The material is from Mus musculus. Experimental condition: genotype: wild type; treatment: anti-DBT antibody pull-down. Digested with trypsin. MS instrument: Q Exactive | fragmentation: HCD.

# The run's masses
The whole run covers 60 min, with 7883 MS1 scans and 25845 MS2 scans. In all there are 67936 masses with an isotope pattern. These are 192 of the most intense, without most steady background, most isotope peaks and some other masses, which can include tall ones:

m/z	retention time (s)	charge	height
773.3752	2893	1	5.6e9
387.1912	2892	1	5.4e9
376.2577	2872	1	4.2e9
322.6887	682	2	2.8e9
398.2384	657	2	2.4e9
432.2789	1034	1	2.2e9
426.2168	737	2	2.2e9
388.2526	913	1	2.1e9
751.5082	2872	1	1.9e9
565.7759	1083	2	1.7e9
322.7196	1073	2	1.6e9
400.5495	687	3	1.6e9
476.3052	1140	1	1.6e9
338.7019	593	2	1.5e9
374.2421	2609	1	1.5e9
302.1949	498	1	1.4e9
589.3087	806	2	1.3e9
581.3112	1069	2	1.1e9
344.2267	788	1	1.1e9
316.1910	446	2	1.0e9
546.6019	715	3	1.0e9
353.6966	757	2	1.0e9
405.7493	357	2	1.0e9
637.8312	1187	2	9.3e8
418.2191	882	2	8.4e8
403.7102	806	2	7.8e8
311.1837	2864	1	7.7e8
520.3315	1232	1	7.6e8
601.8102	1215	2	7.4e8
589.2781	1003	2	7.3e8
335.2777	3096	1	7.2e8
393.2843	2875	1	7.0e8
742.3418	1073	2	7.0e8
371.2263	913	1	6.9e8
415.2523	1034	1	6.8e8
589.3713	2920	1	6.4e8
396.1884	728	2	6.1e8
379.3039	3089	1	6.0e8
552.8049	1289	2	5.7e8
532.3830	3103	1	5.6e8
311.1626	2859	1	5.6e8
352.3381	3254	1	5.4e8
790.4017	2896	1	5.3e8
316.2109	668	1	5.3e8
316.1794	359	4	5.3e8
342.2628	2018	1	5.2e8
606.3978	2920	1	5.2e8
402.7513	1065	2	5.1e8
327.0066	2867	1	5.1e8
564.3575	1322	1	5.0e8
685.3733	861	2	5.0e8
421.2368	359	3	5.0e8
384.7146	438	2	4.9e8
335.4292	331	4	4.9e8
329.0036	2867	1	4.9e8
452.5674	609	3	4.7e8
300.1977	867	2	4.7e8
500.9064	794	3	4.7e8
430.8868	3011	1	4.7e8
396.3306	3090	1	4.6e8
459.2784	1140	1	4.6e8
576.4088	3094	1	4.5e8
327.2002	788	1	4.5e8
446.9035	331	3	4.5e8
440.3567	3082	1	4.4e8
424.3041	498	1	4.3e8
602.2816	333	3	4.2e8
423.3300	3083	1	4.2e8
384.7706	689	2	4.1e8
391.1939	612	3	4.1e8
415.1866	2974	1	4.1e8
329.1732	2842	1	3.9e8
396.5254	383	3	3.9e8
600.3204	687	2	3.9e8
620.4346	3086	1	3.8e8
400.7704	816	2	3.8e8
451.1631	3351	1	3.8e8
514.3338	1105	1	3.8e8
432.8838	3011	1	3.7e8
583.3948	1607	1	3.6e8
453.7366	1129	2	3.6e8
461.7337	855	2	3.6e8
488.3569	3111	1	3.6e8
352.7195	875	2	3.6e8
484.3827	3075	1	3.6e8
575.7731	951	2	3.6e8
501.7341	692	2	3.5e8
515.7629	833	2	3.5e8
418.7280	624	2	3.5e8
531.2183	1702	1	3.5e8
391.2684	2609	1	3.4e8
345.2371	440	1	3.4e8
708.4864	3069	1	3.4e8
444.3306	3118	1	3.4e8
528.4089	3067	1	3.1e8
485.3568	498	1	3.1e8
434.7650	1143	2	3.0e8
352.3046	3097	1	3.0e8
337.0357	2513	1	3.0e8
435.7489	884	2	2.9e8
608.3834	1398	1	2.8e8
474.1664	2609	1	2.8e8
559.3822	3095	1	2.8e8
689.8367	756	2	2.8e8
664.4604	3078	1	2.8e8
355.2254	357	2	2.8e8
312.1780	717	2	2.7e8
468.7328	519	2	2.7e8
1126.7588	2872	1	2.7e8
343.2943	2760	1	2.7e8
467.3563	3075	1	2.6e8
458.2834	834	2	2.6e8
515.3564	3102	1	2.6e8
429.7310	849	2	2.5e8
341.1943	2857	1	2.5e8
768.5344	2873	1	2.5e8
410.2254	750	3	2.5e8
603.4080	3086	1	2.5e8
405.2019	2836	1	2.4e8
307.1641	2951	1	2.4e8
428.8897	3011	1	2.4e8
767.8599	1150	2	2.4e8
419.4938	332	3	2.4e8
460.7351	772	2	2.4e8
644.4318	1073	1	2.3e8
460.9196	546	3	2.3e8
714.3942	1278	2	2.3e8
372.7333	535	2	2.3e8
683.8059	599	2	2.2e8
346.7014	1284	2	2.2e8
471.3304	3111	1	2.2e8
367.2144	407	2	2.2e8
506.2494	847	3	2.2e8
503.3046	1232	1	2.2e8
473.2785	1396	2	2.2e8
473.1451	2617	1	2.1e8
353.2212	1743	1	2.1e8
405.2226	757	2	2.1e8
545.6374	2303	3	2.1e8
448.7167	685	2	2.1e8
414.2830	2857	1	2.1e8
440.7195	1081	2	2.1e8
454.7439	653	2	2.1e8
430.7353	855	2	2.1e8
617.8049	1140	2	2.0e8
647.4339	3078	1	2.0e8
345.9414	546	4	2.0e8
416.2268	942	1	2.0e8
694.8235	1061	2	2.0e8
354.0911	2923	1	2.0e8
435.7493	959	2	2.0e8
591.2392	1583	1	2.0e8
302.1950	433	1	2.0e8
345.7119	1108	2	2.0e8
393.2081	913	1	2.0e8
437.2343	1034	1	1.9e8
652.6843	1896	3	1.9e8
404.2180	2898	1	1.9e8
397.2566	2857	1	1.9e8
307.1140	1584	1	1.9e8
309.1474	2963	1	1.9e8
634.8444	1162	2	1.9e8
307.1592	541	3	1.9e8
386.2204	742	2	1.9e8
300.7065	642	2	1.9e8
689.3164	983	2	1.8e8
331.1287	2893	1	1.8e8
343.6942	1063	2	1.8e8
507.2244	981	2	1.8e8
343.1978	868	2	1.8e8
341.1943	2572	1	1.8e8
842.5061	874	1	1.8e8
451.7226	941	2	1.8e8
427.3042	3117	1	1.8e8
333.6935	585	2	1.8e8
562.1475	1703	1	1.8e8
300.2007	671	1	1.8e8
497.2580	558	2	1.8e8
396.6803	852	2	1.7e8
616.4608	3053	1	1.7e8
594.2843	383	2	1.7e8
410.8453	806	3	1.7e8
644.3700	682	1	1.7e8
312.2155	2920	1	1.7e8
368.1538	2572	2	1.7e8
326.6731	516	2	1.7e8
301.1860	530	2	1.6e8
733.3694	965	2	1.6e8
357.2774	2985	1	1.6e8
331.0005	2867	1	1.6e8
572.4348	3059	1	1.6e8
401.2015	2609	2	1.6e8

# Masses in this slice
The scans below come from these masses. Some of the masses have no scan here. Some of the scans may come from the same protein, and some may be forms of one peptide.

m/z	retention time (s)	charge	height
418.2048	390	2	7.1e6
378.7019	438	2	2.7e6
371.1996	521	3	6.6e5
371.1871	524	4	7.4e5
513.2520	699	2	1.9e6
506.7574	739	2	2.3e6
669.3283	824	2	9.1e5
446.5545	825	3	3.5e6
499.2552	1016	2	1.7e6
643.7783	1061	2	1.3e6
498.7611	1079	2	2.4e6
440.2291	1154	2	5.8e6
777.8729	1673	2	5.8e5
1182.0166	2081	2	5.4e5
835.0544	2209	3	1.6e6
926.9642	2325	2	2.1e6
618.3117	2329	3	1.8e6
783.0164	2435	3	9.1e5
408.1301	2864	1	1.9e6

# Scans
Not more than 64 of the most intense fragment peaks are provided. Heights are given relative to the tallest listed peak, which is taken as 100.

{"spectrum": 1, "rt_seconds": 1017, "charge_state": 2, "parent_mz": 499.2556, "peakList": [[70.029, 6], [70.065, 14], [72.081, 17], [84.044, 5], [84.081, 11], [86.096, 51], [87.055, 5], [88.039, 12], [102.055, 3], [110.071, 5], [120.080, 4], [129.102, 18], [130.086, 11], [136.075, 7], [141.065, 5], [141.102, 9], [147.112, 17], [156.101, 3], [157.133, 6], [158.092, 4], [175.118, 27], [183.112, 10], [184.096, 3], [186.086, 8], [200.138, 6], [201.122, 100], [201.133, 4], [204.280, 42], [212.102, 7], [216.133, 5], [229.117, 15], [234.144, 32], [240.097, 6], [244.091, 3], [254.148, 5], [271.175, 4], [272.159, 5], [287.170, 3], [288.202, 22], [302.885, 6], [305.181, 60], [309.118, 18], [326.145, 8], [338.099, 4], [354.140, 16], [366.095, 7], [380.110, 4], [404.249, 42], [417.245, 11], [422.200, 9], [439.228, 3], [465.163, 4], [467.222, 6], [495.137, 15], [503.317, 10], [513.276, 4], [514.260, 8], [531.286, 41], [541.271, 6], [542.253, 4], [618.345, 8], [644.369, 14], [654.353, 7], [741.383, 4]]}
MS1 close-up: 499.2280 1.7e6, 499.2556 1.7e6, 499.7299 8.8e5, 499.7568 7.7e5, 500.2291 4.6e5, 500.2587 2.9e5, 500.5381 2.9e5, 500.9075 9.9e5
Fragment annotation:
84.04  a1
86.10  L/I immonium
87.06  N immonium
102.06  E immonium
141.07  a2
158.09  y1-NH3
175.12  y1
212.10  a3
240.10  b3
271.18  y2-NH3
288.20  y2
326.15  a4
354.14  b4
417.25  y3
439.23  a5
467.22  b5
513.28  y4-H2O
514.26  y4-NH3
531.29  y4
644.37  y5
741.38  y6-NH3
Leading candidate: [-17.0265]-QGANINEIR, 99%

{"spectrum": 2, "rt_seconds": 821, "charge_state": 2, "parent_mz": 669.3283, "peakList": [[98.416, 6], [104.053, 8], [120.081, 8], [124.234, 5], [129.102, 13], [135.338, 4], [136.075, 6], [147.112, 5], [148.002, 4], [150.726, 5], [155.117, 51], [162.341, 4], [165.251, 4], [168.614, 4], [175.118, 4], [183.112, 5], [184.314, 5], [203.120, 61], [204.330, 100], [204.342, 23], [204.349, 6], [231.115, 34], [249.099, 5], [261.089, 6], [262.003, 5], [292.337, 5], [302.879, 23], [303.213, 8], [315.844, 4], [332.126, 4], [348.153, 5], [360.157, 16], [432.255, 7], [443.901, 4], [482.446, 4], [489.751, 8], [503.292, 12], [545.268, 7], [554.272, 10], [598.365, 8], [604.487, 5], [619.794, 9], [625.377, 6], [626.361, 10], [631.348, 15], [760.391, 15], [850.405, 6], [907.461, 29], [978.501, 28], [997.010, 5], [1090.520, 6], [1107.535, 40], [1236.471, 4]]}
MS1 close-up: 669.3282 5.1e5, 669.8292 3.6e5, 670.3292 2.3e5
Fragment annotation:
104.05  M immonium
120.08  F immonium
129.10  y1-H2O
147.11  y1
203.12  a2
231.12  b2
261.09  internal-ME
303.21  y2
332.13  internal-MEA
348.15  internal-EAF
360.16  b3
432.26  y3
489.75  y8^2
503.29  y4
545.27  y9-H2O^2
554.27  y9^2
619.79  y10^2
631.35  y5
760.39  y6
907.46  y7
978.50  y8
1090.52  y9-NH3
1107.54  y9
Leading candidate: VMEAFEQAERK, 99%

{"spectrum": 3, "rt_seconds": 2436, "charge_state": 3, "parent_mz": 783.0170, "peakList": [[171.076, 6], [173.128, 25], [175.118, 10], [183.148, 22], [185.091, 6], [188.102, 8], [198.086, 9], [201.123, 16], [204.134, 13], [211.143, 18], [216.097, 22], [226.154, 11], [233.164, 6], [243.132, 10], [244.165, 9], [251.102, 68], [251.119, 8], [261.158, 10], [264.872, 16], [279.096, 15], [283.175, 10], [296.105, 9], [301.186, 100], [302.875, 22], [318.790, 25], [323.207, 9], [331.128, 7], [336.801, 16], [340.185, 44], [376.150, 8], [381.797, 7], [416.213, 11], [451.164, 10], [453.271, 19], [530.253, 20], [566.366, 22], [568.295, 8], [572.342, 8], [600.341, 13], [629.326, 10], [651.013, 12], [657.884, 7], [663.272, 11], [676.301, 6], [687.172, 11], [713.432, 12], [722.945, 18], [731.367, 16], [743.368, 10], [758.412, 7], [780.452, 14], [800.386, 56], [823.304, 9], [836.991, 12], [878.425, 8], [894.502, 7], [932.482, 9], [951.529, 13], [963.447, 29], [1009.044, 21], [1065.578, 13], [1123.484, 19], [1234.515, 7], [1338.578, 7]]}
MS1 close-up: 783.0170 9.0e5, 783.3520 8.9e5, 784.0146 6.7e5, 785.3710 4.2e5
Fragment annotation:
204.13  y2
251.10  a2
279.10  b2
283.18  y3-H2O
301.19  y3
340.19  internal-PLE
376.15  b3
416.21  y4
453.27  internal-PLEL
530.25  y5
600.34  internal-PLELF
629.33  y6
731.37  b6
743.37  y7
800.39  y8
878.43  b7
963.45  y9
1123.48  y10
1234.52  y11-NH3
1338.58  y12
Leading candidate: DYPLELFMSQC[+57.0215]YGNVNDPGK, 99%

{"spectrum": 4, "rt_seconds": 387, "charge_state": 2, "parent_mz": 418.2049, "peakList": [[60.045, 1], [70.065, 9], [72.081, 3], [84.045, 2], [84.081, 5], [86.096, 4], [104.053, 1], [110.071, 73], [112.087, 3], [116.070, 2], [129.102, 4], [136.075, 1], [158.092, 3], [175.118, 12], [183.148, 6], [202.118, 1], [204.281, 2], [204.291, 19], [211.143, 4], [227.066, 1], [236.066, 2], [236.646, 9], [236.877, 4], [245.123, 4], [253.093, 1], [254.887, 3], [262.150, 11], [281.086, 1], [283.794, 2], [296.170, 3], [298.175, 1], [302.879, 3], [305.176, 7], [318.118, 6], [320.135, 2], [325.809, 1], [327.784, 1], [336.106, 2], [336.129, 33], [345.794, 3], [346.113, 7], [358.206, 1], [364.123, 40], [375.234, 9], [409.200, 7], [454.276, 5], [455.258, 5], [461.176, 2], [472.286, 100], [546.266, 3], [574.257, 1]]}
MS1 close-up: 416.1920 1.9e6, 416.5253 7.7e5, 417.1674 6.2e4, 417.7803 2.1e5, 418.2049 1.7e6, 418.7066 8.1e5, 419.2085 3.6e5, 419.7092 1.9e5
Fragment annotation:
60.05  S immonium
70.07  P immonium
84.05  a1
86.10  L/I immonium
110.07  H immonium
112.09  R-NH3 immonium
158.09  y1-NH3
175.12  y1
183.15  internal-PI-CO
211.14  internal-PI
227.07  b2
236.65  y4^2
245.12  y2-NH3
253.09  internal-DH
262.15  y2
296.17  y5-H2O^2
298.18  internal-PIS
305.18  y5^2
336.13  a3
346.11  b3-H2O
358.21  y3-NH3
364.12  b3
375.23  y3
409.20  precursor-H2O^2
454.28  y4-H2O
455.26  y4-NH3
461.18  b4
472.29  y4
546.27  a5
574.26  b5
Leading candidate: [-17.0265]-QDHPISR, 99%

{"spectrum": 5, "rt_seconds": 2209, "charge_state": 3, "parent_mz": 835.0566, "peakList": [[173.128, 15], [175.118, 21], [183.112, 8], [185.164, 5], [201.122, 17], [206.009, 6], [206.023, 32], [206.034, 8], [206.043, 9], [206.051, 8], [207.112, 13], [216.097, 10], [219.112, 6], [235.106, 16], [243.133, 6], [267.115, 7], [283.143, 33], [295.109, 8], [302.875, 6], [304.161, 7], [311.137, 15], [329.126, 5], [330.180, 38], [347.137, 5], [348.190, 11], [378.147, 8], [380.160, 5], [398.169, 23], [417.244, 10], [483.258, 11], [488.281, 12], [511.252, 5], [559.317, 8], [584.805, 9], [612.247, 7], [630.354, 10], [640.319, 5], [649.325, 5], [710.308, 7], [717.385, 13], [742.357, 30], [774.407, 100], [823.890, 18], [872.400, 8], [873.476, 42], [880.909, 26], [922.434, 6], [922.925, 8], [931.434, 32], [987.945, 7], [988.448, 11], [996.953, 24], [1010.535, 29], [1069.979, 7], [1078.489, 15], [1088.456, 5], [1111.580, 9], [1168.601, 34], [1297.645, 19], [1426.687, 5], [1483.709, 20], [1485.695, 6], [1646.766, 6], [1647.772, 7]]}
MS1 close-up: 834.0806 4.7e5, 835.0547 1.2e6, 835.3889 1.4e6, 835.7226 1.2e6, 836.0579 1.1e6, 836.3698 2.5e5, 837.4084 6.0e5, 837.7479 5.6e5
Fragment annotation:
173.13  a2
175.12  y1
183.11  b2-H2O
201.12  b2
207.11  internal-SF-CO
216.10  internal-TN
235.11  internal-SF
243.13  internal-LE
267.12  internal-YM-CO
283.14  internal-FY-CO
295.11  internal-YM
304.16  y2
311.14  internal-FY
329.13  internal-MTN-H2O
330.18  b3-H2O
347.14  internal-MTN
348.19  b3
380.16  internal-SFY-H2O
398.17  internal-SFY
417.24  y3
483.26  a4
488.28  y4
511.25  b4
559.32  y5
584.81  y12^2
630.35  y6
640.32  y13-H2O^2
649.33  y13^2
717.39  y7
742.36  y15^2
774.41  y8
823.89  y16^2
872.40  y17-NH3^2
873.48  y9
880.91  y17^2
922.43  y18-H2O^2
922.93  y18-NH3^2
931.43  y18^2
987.95  y19-H2O^2
988.45  y19-NH3^2
996.95  y19^2
1010.54  y10
1069.98  y20-NH3^2
1078.49  y20^2
1111.58  y11
1168.60  y12
1297.65  y13
1426.69  y14
1483.71  y15
1646.77  y16
1647.77  y16+i
Leading candidate: ISFYMTNYGEEGTHVGSAAALER, 99%

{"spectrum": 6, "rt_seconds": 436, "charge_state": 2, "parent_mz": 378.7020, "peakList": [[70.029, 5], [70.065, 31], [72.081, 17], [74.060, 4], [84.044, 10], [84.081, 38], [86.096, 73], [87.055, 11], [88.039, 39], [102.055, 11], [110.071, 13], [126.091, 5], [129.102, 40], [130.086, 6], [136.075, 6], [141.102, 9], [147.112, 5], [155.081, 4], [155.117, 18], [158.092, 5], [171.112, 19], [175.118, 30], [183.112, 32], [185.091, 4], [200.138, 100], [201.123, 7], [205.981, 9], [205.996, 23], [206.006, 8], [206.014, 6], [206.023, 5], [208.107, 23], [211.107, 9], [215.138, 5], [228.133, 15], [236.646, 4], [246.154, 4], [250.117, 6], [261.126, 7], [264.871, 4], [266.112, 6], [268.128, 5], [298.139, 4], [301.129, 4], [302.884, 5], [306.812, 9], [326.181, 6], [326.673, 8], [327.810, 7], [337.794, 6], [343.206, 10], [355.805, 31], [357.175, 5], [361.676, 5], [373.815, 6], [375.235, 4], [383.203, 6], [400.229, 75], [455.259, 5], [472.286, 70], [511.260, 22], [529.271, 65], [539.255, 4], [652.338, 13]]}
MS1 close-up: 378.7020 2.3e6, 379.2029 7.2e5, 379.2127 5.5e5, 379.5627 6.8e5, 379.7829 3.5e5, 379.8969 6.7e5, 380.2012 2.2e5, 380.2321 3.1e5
Fragment annotation:
70.07  P immonium
84.04  E-H2O immonium
86.10  L/I immonium
87.06  a1
102.06  E immonium
155.08  internal-GP
158.09  y1-NH3
175.12  y1
200.14  a2
211.11  b2-NH3
228.13  b2
246.15  y2
326.18  y3-NH3
343.21  y3
357.18  b3
383.20  y4-NH3
400.23  y4
529.27  y5
Leading candidate: NLEGPAR, 99%

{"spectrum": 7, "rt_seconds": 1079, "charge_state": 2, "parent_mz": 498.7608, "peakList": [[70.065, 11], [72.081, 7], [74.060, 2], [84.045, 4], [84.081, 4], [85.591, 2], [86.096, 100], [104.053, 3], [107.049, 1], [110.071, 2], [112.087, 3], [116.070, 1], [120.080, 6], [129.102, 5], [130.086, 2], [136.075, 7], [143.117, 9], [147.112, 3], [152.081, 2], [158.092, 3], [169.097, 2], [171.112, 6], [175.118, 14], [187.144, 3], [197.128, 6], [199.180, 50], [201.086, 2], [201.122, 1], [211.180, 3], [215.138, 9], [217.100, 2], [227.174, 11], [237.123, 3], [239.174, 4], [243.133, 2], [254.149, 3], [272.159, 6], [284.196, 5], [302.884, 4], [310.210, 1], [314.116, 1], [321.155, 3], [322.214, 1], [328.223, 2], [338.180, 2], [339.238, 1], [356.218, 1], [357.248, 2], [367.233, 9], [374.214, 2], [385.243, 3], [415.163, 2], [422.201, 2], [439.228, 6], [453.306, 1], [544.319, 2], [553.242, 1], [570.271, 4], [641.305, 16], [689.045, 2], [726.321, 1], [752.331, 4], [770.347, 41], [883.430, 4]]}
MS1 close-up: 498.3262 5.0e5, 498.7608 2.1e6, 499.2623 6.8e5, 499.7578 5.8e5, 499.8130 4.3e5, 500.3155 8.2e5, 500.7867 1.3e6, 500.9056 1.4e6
Fragment annotation:
74.06  T immonium
84.05  E-H2O immonium
86.10  L/I immonium
104.05  M immonium
112.09  R-NH3 immonium
136.08  Y immonium
158.09  y1-NH3
175.12  y1
199.18  a2
201.09  internal-EA
215.14  internal-IE-CO
227.17  b2
243.13  internal-IE
321.16  y5^2
328.22  a3
338.18  y2
356.22  b3
422.20  y3-NH3
439.23  y3
553.24  y4-NH3
570.27  y4
641.31  y5
752.33  y6-H2O
770.35  y6
883.43  y7
Leading candidate: LIEAMTYR, 99%

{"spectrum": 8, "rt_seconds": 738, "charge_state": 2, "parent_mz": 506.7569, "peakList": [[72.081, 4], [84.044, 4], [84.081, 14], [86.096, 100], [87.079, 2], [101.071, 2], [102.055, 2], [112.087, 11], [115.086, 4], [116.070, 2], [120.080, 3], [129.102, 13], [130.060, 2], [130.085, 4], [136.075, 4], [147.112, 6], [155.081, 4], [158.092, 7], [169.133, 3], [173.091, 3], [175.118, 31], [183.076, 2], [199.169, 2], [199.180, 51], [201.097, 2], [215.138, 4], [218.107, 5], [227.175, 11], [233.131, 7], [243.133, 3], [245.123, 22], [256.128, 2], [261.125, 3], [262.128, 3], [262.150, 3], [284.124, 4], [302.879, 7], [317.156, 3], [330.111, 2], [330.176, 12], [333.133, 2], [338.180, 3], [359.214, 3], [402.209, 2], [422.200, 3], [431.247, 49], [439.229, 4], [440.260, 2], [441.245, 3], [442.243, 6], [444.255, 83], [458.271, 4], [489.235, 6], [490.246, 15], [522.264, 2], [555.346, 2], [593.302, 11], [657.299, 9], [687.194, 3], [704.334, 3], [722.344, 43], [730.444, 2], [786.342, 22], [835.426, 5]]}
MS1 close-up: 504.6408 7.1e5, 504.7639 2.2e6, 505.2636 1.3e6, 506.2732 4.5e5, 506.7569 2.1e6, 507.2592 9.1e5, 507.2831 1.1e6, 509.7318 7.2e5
Relative to scan 7, the neutral mass is about 15.99 Da heavier. Recurring here: that scan's b2, y1, y2 and y3. Moved by the same mass: that scan's y5 to 657.30, y6 to 786.34.
Fragment annotation:
84.04  E-H2O immonium
86.10  L/I immonium
102.06  E immonium
112.09  R-NH3 immonium
136.08  Y immonium
158.09  y1-NH3
175.12  y1
199.18  a2
227.18  b2
338.18  y2
422.20  y3-NH3
439.23  y3
522.26  y4-CH4SO
593.30  y5-CH4SO
657.30  y5
722.34  y6-CH4SO
786.34  y6
835.43  y7-CH4SO
Leading candidate: LIEAM[+15.9949]TYR, 98%

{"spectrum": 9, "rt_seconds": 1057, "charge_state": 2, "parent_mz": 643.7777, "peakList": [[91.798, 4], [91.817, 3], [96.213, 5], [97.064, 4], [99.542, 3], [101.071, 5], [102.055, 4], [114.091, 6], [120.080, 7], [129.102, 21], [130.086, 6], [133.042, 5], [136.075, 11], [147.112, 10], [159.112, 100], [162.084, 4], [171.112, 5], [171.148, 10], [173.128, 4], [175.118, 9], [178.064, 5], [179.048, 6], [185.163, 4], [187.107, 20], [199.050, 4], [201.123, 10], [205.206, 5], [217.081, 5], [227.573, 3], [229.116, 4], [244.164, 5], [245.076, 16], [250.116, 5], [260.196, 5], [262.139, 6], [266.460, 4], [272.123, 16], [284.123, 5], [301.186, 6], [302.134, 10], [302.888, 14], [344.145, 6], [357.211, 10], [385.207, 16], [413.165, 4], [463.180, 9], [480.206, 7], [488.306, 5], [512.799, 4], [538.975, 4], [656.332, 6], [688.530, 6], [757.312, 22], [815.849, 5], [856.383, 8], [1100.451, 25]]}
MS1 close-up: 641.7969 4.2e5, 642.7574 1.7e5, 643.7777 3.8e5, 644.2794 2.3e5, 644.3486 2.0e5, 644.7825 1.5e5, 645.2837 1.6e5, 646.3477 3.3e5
Fragment annotation:
102.06  E immonium
129.10  y1-H2O
130.09  y1-NH3
136.08  Y immonium
147.11  y1
159.11  a2
187.11  b2
201.12  internal-EV-CO
217.08  internal-DE-CO
229.12  internal-EV
245.08  internal-DE
262.14  y2
284.12  b3-H2O
302.13  b3
344.15  internal-VDE
413.17  b4-H2O
463.18  y3-NH3
480.21  y3
757.31  y5
856.38  y6
1100.45  y8
Leading candidate: SVDEVNYW[+31.9898]DK, 90%

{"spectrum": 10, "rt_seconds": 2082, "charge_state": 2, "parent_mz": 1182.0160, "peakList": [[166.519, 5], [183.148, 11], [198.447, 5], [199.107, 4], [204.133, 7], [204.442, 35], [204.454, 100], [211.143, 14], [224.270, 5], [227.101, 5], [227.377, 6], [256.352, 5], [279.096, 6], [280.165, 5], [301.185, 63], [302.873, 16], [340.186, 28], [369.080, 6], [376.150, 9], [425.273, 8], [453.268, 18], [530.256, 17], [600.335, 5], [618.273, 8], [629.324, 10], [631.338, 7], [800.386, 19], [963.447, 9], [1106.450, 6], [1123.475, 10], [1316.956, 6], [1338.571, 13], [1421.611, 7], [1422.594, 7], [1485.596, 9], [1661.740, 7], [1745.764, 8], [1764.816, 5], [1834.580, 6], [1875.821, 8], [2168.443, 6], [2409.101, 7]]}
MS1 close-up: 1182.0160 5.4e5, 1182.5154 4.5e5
Compared with scan 3, this peptide measures about 15.99 Da heavier. Recurring here: scan 3's y2, y3, y5, y6, y8, y9, y10 and y12.
Fragment annotation:
204.13  y2
279.10  b2
301.19  y3
340.19  internal-PLE
376.15  b3
453.27  internal-PLEL
530.26  y5
600.34  internal-PLELF
618.27  b5
629.32  y6
800.39  y8
963.45  y9
1106.45  y10-NH3
1123.48  y10
1338.57  y12
1421.61  y13-CH4SO
1485.60  y13
1745.76  y15
Leading candidate: DYPLELFM[+15.9949]SQC[+57.0215]YGNVNDPGK, 99%

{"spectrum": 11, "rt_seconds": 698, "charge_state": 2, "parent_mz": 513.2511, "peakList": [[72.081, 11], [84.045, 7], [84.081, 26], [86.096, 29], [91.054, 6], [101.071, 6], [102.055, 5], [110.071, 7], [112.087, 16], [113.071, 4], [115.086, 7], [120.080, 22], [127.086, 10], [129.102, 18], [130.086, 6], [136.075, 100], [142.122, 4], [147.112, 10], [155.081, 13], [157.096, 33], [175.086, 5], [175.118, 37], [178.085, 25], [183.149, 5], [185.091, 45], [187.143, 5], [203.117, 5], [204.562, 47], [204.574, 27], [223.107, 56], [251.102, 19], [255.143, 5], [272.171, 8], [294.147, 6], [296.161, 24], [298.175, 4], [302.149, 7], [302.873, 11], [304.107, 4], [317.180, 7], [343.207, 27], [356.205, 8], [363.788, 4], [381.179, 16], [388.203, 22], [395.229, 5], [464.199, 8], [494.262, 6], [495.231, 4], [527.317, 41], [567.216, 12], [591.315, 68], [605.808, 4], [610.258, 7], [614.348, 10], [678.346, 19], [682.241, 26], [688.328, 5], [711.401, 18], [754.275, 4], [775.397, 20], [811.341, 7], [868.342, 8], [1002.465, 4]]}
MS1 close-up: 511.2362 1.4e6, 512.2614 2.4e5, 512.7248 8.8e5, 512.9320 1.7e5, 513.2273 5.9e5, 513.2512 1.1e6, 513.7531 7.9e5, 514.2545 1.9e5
Fragment annotation:
84.08  K-NH3 immonium
86.10  L/I immonium
129.10  y1-H2O
130.09  y1-NH3
136.08  Y immonium
147.11  y1
223.11  a2
251.10  b2
294.15  y2
296.16  y5^2
298.18  internal-SPL
317.18  y3-CH4SO
356.21  y7-CH4SO^2
381.18  y3
388.20  y7^2
395.23  internal-PSPL
494.26  y4
527.32  y5-CH4SO
591.32  y5
614.35  y6-CH4SO
678.35  y6
711.40  y7-CH4SO
775.40  y7
Leading candidate: YSPSPLSM[+15.9949]K, 99%

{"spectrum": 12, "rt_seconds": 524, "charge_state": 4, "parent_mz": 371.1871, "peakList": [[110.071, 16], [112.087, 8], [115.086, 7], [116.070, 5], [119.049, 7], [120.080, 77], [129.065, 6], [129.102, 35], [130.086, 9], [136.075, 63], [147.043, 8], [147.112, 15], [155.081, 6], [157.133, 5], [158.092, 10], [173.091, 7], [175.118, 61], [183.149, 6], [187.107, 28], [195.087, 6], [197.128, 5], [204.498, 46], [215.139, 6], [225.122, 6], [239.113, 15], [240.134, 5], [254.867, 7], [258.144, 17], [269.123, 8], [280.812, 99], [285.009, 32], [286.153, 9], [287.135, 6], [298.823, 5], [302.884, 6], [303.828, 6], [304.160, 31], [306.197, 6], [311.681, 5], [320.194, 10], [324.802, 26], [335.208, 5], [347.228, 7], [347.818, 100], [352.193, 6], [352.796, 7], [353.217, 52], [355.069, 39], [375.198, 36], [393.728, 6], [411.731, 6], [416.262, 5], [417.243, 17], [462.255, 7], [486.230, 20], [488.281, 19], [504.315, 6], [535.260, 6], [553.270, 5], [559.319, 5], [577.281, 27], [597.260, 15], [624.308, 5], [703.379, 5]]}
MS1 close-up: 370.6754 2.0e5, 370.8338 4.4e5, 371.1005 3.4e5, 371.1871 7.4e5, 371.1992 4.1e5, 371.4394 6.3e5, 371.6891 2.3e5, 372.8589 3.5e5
Fragment annotation:
112.09  R-NH3 immonium
120.08  F immonium
129.10  b2^2
158.09  y1-NH3
175.12  y1
286.15  y2-H2O
287.14  y2-NH3
304.16  y2
352.19  b6^2
375.20  y3
486.23  y4-NH3
703.38  b6
Leading candidate: KKVM[+15.9949]EAFEQAER, 90%

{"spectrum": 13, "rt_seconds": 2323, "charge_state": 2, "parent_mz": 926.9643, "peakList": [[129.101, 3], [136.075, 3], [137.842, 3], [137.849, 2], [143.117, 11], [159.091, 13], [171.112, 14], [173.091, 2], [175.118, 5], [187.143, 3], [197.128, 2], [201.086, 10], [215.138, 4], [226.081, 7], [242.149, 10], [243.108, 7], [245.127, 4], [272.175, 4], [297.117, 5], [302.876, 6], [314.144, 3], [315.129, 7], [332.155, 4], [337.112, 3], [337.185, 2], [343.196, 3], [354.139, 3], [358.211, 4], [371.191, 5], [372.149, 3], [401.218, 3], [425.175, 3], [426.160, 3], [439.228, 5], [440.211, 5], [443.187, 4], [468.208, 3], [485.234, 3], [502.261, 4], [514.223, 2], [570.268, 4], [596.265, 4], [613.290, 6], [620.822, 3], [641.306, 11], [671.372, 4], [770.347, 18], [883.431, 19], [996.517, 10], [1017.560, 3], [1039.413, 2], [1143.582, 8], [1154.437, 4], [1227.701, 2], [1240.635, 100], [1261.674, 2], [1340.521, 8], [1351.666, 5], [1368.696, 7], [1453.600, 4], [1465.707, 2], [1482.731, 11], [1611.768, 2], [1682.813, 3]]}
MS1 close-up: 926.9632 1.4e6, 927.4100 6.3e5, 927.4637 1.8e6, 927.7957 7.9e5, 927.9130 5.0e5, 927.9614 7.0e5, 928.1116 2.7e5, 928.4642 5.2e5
Relative to scan 7, this peptide measures about 856.41 Da heavier. The peaks in common include that scan's y1, y3, y4, y5, y6 and y7.
Fragment annotation:
136.08  Y immonium
143.12  a2
171.11  b2
173.09  internal-AE-CO
175.12  y1
201.09  internal-AE
242.15  b3
243.11  internal-NQ
245.13  internal-PF
297.12  internal-AEN-H2O
315.13  internal-AEN
343.20  a4
354.14  internal-ENQ-H2O
358.21  internal-PFL
371.19  b4
372.15  internal-ENQ
439.23  y3
443.19  internal-AENQ
468.21  b5-NH3
485.23  b5
570.27  y4
596.27  b6-NH3
613.29  b6
620.82  y10^2
641.31  y5
671.37  internal-PFLIEA
770.35  y6
883.43  y7
996.52  y8
1143.58  y9
1240.64  y10
1351.67  y11-NH3
1368.70  y11
1465.71  y12-NH3
1482.73  y12
1611.77  y13
1682.81  y14
Leading candidate: AVAENQPFLIEAMTYR, 99%

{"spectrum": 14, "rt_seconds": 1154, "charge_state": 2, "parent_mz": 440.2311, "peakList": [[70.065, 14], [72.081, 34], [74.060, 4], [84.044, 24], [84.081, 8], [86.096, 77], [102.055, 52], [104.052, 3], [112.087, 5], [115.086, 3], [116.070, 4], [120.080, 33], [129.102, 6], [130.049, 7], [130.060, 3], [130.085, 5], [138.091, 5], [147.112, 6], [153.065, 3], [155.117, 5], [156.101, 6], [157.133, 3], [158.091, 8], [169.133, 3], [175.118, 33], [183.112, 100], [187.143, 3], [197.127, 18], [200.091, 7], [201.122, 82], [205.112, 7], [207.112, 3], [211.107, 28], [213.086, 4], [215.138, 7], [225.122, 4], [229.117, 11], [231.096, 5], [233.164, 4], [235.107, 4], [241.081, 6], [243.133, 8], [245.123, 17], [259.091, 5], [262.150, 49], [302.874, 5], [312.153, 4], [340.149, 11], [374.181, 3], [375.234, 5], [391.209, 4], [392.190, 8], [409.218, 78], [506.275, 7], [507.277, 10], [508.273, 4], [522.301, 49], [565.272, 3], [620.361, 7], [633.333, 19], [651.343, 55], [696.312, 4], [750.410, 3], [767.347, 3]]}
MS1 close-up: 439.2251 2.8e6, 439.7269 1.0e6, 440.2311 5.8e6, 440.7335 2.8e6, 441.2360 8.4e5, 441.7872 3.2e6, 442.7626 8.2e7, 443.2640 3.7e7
Fragment annotation:
72.08  V immonium
84.04  E-H2O immonium
86.10  L/I immonium
102.06  a1
112.09  R-NH3 immonium
120.08  F immonium
158.09  y1-NH3
175.12  y1
201.12  a2
207.11  internal-FS-CO
211.11  b2-H2O
215.14  internal-EL-CO
225.12  internal-EL-H2O
229.12  b2
235.11  internal-FS
243.13  internal-EL
245.12  y2-NH3
262.15  y2
340.15  b3-H2O
391.21  y3-H2O
392.19  y3-NH3
409.22  y3
522.30  y4
633.33  y5-H2O
651.34  y5
750.41  y6
Leading candidate: EVELFSR, 99%

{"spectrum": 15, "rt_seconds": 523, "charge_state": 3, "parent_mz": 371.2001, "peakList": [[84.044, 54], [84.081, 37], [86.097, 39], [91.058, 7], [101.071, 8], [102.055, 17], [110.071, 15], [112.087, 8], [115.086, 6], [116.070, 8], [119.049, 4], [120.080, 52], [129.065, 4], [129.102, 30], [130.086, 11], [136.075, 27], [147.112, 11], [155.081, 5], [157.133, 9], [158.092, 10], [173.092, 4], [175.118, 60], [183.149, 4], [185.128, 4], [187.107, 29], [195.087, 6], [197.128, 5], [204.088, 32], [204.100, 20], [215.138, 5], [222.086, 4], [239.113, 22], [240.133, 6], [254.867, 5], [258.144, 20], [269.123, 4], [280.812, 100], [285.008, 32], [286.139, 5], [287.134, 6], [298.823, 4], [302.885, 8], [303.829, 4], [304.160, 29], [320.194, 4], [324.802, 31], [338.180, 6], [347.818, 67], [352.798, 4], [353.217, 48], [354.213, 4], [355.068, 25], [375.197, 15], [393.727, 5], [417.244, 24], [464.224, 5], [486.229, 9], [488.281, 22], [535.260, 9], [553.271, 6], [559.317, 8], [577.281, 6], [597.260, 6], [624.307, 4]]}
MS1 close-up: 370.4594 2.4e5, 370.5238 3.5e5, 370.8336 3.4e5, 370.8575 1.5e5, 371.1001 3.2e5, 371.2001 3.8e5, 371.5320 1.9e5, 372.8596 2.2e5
Against scan 5, the neutral mass is about 1391.57 Da lighter. Recurring here: scan 5's y1, y2, y3, y4 and y5.
Fragment annotation:
84.04  E-H2O immonium
86.10  L/I immonium
102.06  E immonium
110.07  H immonium
112.09  R-NH3 immonium
158.09  y1-NH3
175.12  y1
239.11  b2
287.13  y2-NH3
304.16  y2
338.18  b3
417.24  y3
464.22  b5-H2O
488.28  y4
535.26  b6-H2O
553.27  b6
559.32  y5
624.31  b7
Leading candidate: THVGSAAALER, 99%

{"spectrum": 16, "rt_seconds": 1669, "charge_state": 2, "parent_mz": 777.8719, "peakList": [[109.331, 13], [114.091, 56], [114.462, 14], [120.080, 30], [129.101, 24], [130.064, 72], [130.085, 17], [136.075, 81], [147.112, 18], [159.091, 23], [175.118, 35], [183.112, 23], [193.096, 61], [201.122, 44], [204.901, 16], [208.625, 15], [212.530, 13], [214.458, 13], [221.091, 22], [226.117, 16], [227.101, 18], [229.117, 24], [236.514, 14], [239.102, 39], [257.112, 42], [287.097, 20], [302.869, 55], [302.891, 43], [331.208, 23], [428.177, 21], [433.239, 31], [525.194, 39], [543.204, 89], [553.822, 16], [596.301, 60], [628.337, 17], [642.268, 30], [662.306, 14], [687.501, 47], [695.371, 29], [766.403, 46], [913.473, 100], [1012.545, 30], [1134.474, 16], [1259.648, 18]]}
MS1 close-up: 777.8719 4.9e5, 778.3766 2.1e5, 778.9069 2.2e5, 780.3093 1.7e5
Fragment annotation:
114.09  a1
120.08  F immonium
129.10  y1-H2O
130.09  y1-NH3
136.08  Y immonium
147.11  y1
229.12  a2
239.10  b2-H2O
257.11  b2
287.10  internal-DGN
428.18  b4
433.24  y4
525.19  b5-H2O
543.20  b5
596.30  y5
642.27  b6
695.37  y6
766.40  y7
913.47  y8
1012.55  y9
Leading candidate: [+42.0106]-VDGNDVFAVYNATK, 85%

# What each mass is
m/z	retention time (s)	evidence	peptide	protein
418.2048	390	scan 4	[-17.0265]-QDHPISR	Bckdha
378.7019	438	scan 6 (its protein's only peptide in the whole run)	NLEGPAR	Slc2a4 (rests on one peptide)
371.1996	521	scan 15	THVGSAAALER	Bckdha
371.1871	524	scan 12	KKVM[+15.9949]EAFEQAER	Bckdha
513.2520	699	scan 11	YSPSPLSM[+15.9949]K	Pdk4
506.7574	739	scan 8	LIEAM[+15.9949]TYR	Bckdha
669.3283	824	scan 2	VMEAFEQAERK	Bckdha
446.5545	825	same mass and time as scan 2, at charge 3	VMEAFEQAERK	Bckdha
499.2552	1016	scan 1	[-17.0265]-QGANINEIR	Pcbp1
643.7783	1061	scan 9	SVDEVNYW[+31.9898]DK	Bckdha
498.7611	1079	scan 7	LIEAMTYR	Bckdha
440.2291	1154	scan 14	EVELFSR	Pdk4
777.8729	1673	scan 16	[+42.0106]-VDGNDVFAVYNATK	Bckdha
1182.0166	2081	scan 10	DYPLELFM[+15.9949]SQC[+57.0215]YGNVNDPGK	Bckdha
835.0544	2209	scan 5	ISFYMTNYGEEGTHVGSAAALER	Bckdha
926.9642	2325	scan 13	AVAENQPFLIEAMTYR	Bckdha
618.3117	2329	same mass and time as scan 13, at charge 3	AVAENQPFLIEAMTYR	Bckdha
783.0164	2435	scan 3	DYPLELFMSQC[+57.0215]YGNVNDPGK	Bckdha
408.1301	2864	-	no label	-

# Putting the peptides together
- Scans 2, 3, 4, 5, 7, 8, 9, 10, 12, 13, 15 and 16: 10 peptides of 2-oxoisovalerate dehydrogenase subunit alpha, mitochondrial (Bckdha, P50136). These scans cover residues 125-147, 165-184, 295-308, 314-329, 344-360 and 385-397 of its 442 residues.
- Scans 11 and 14: 2 peptides of [Pyruvate dehydrogenase (acetyl-transferring)] kinase isozyme 4, mitochondrial (Pdk4, O70571). These scans cover residues 23-38 of its 412 residues.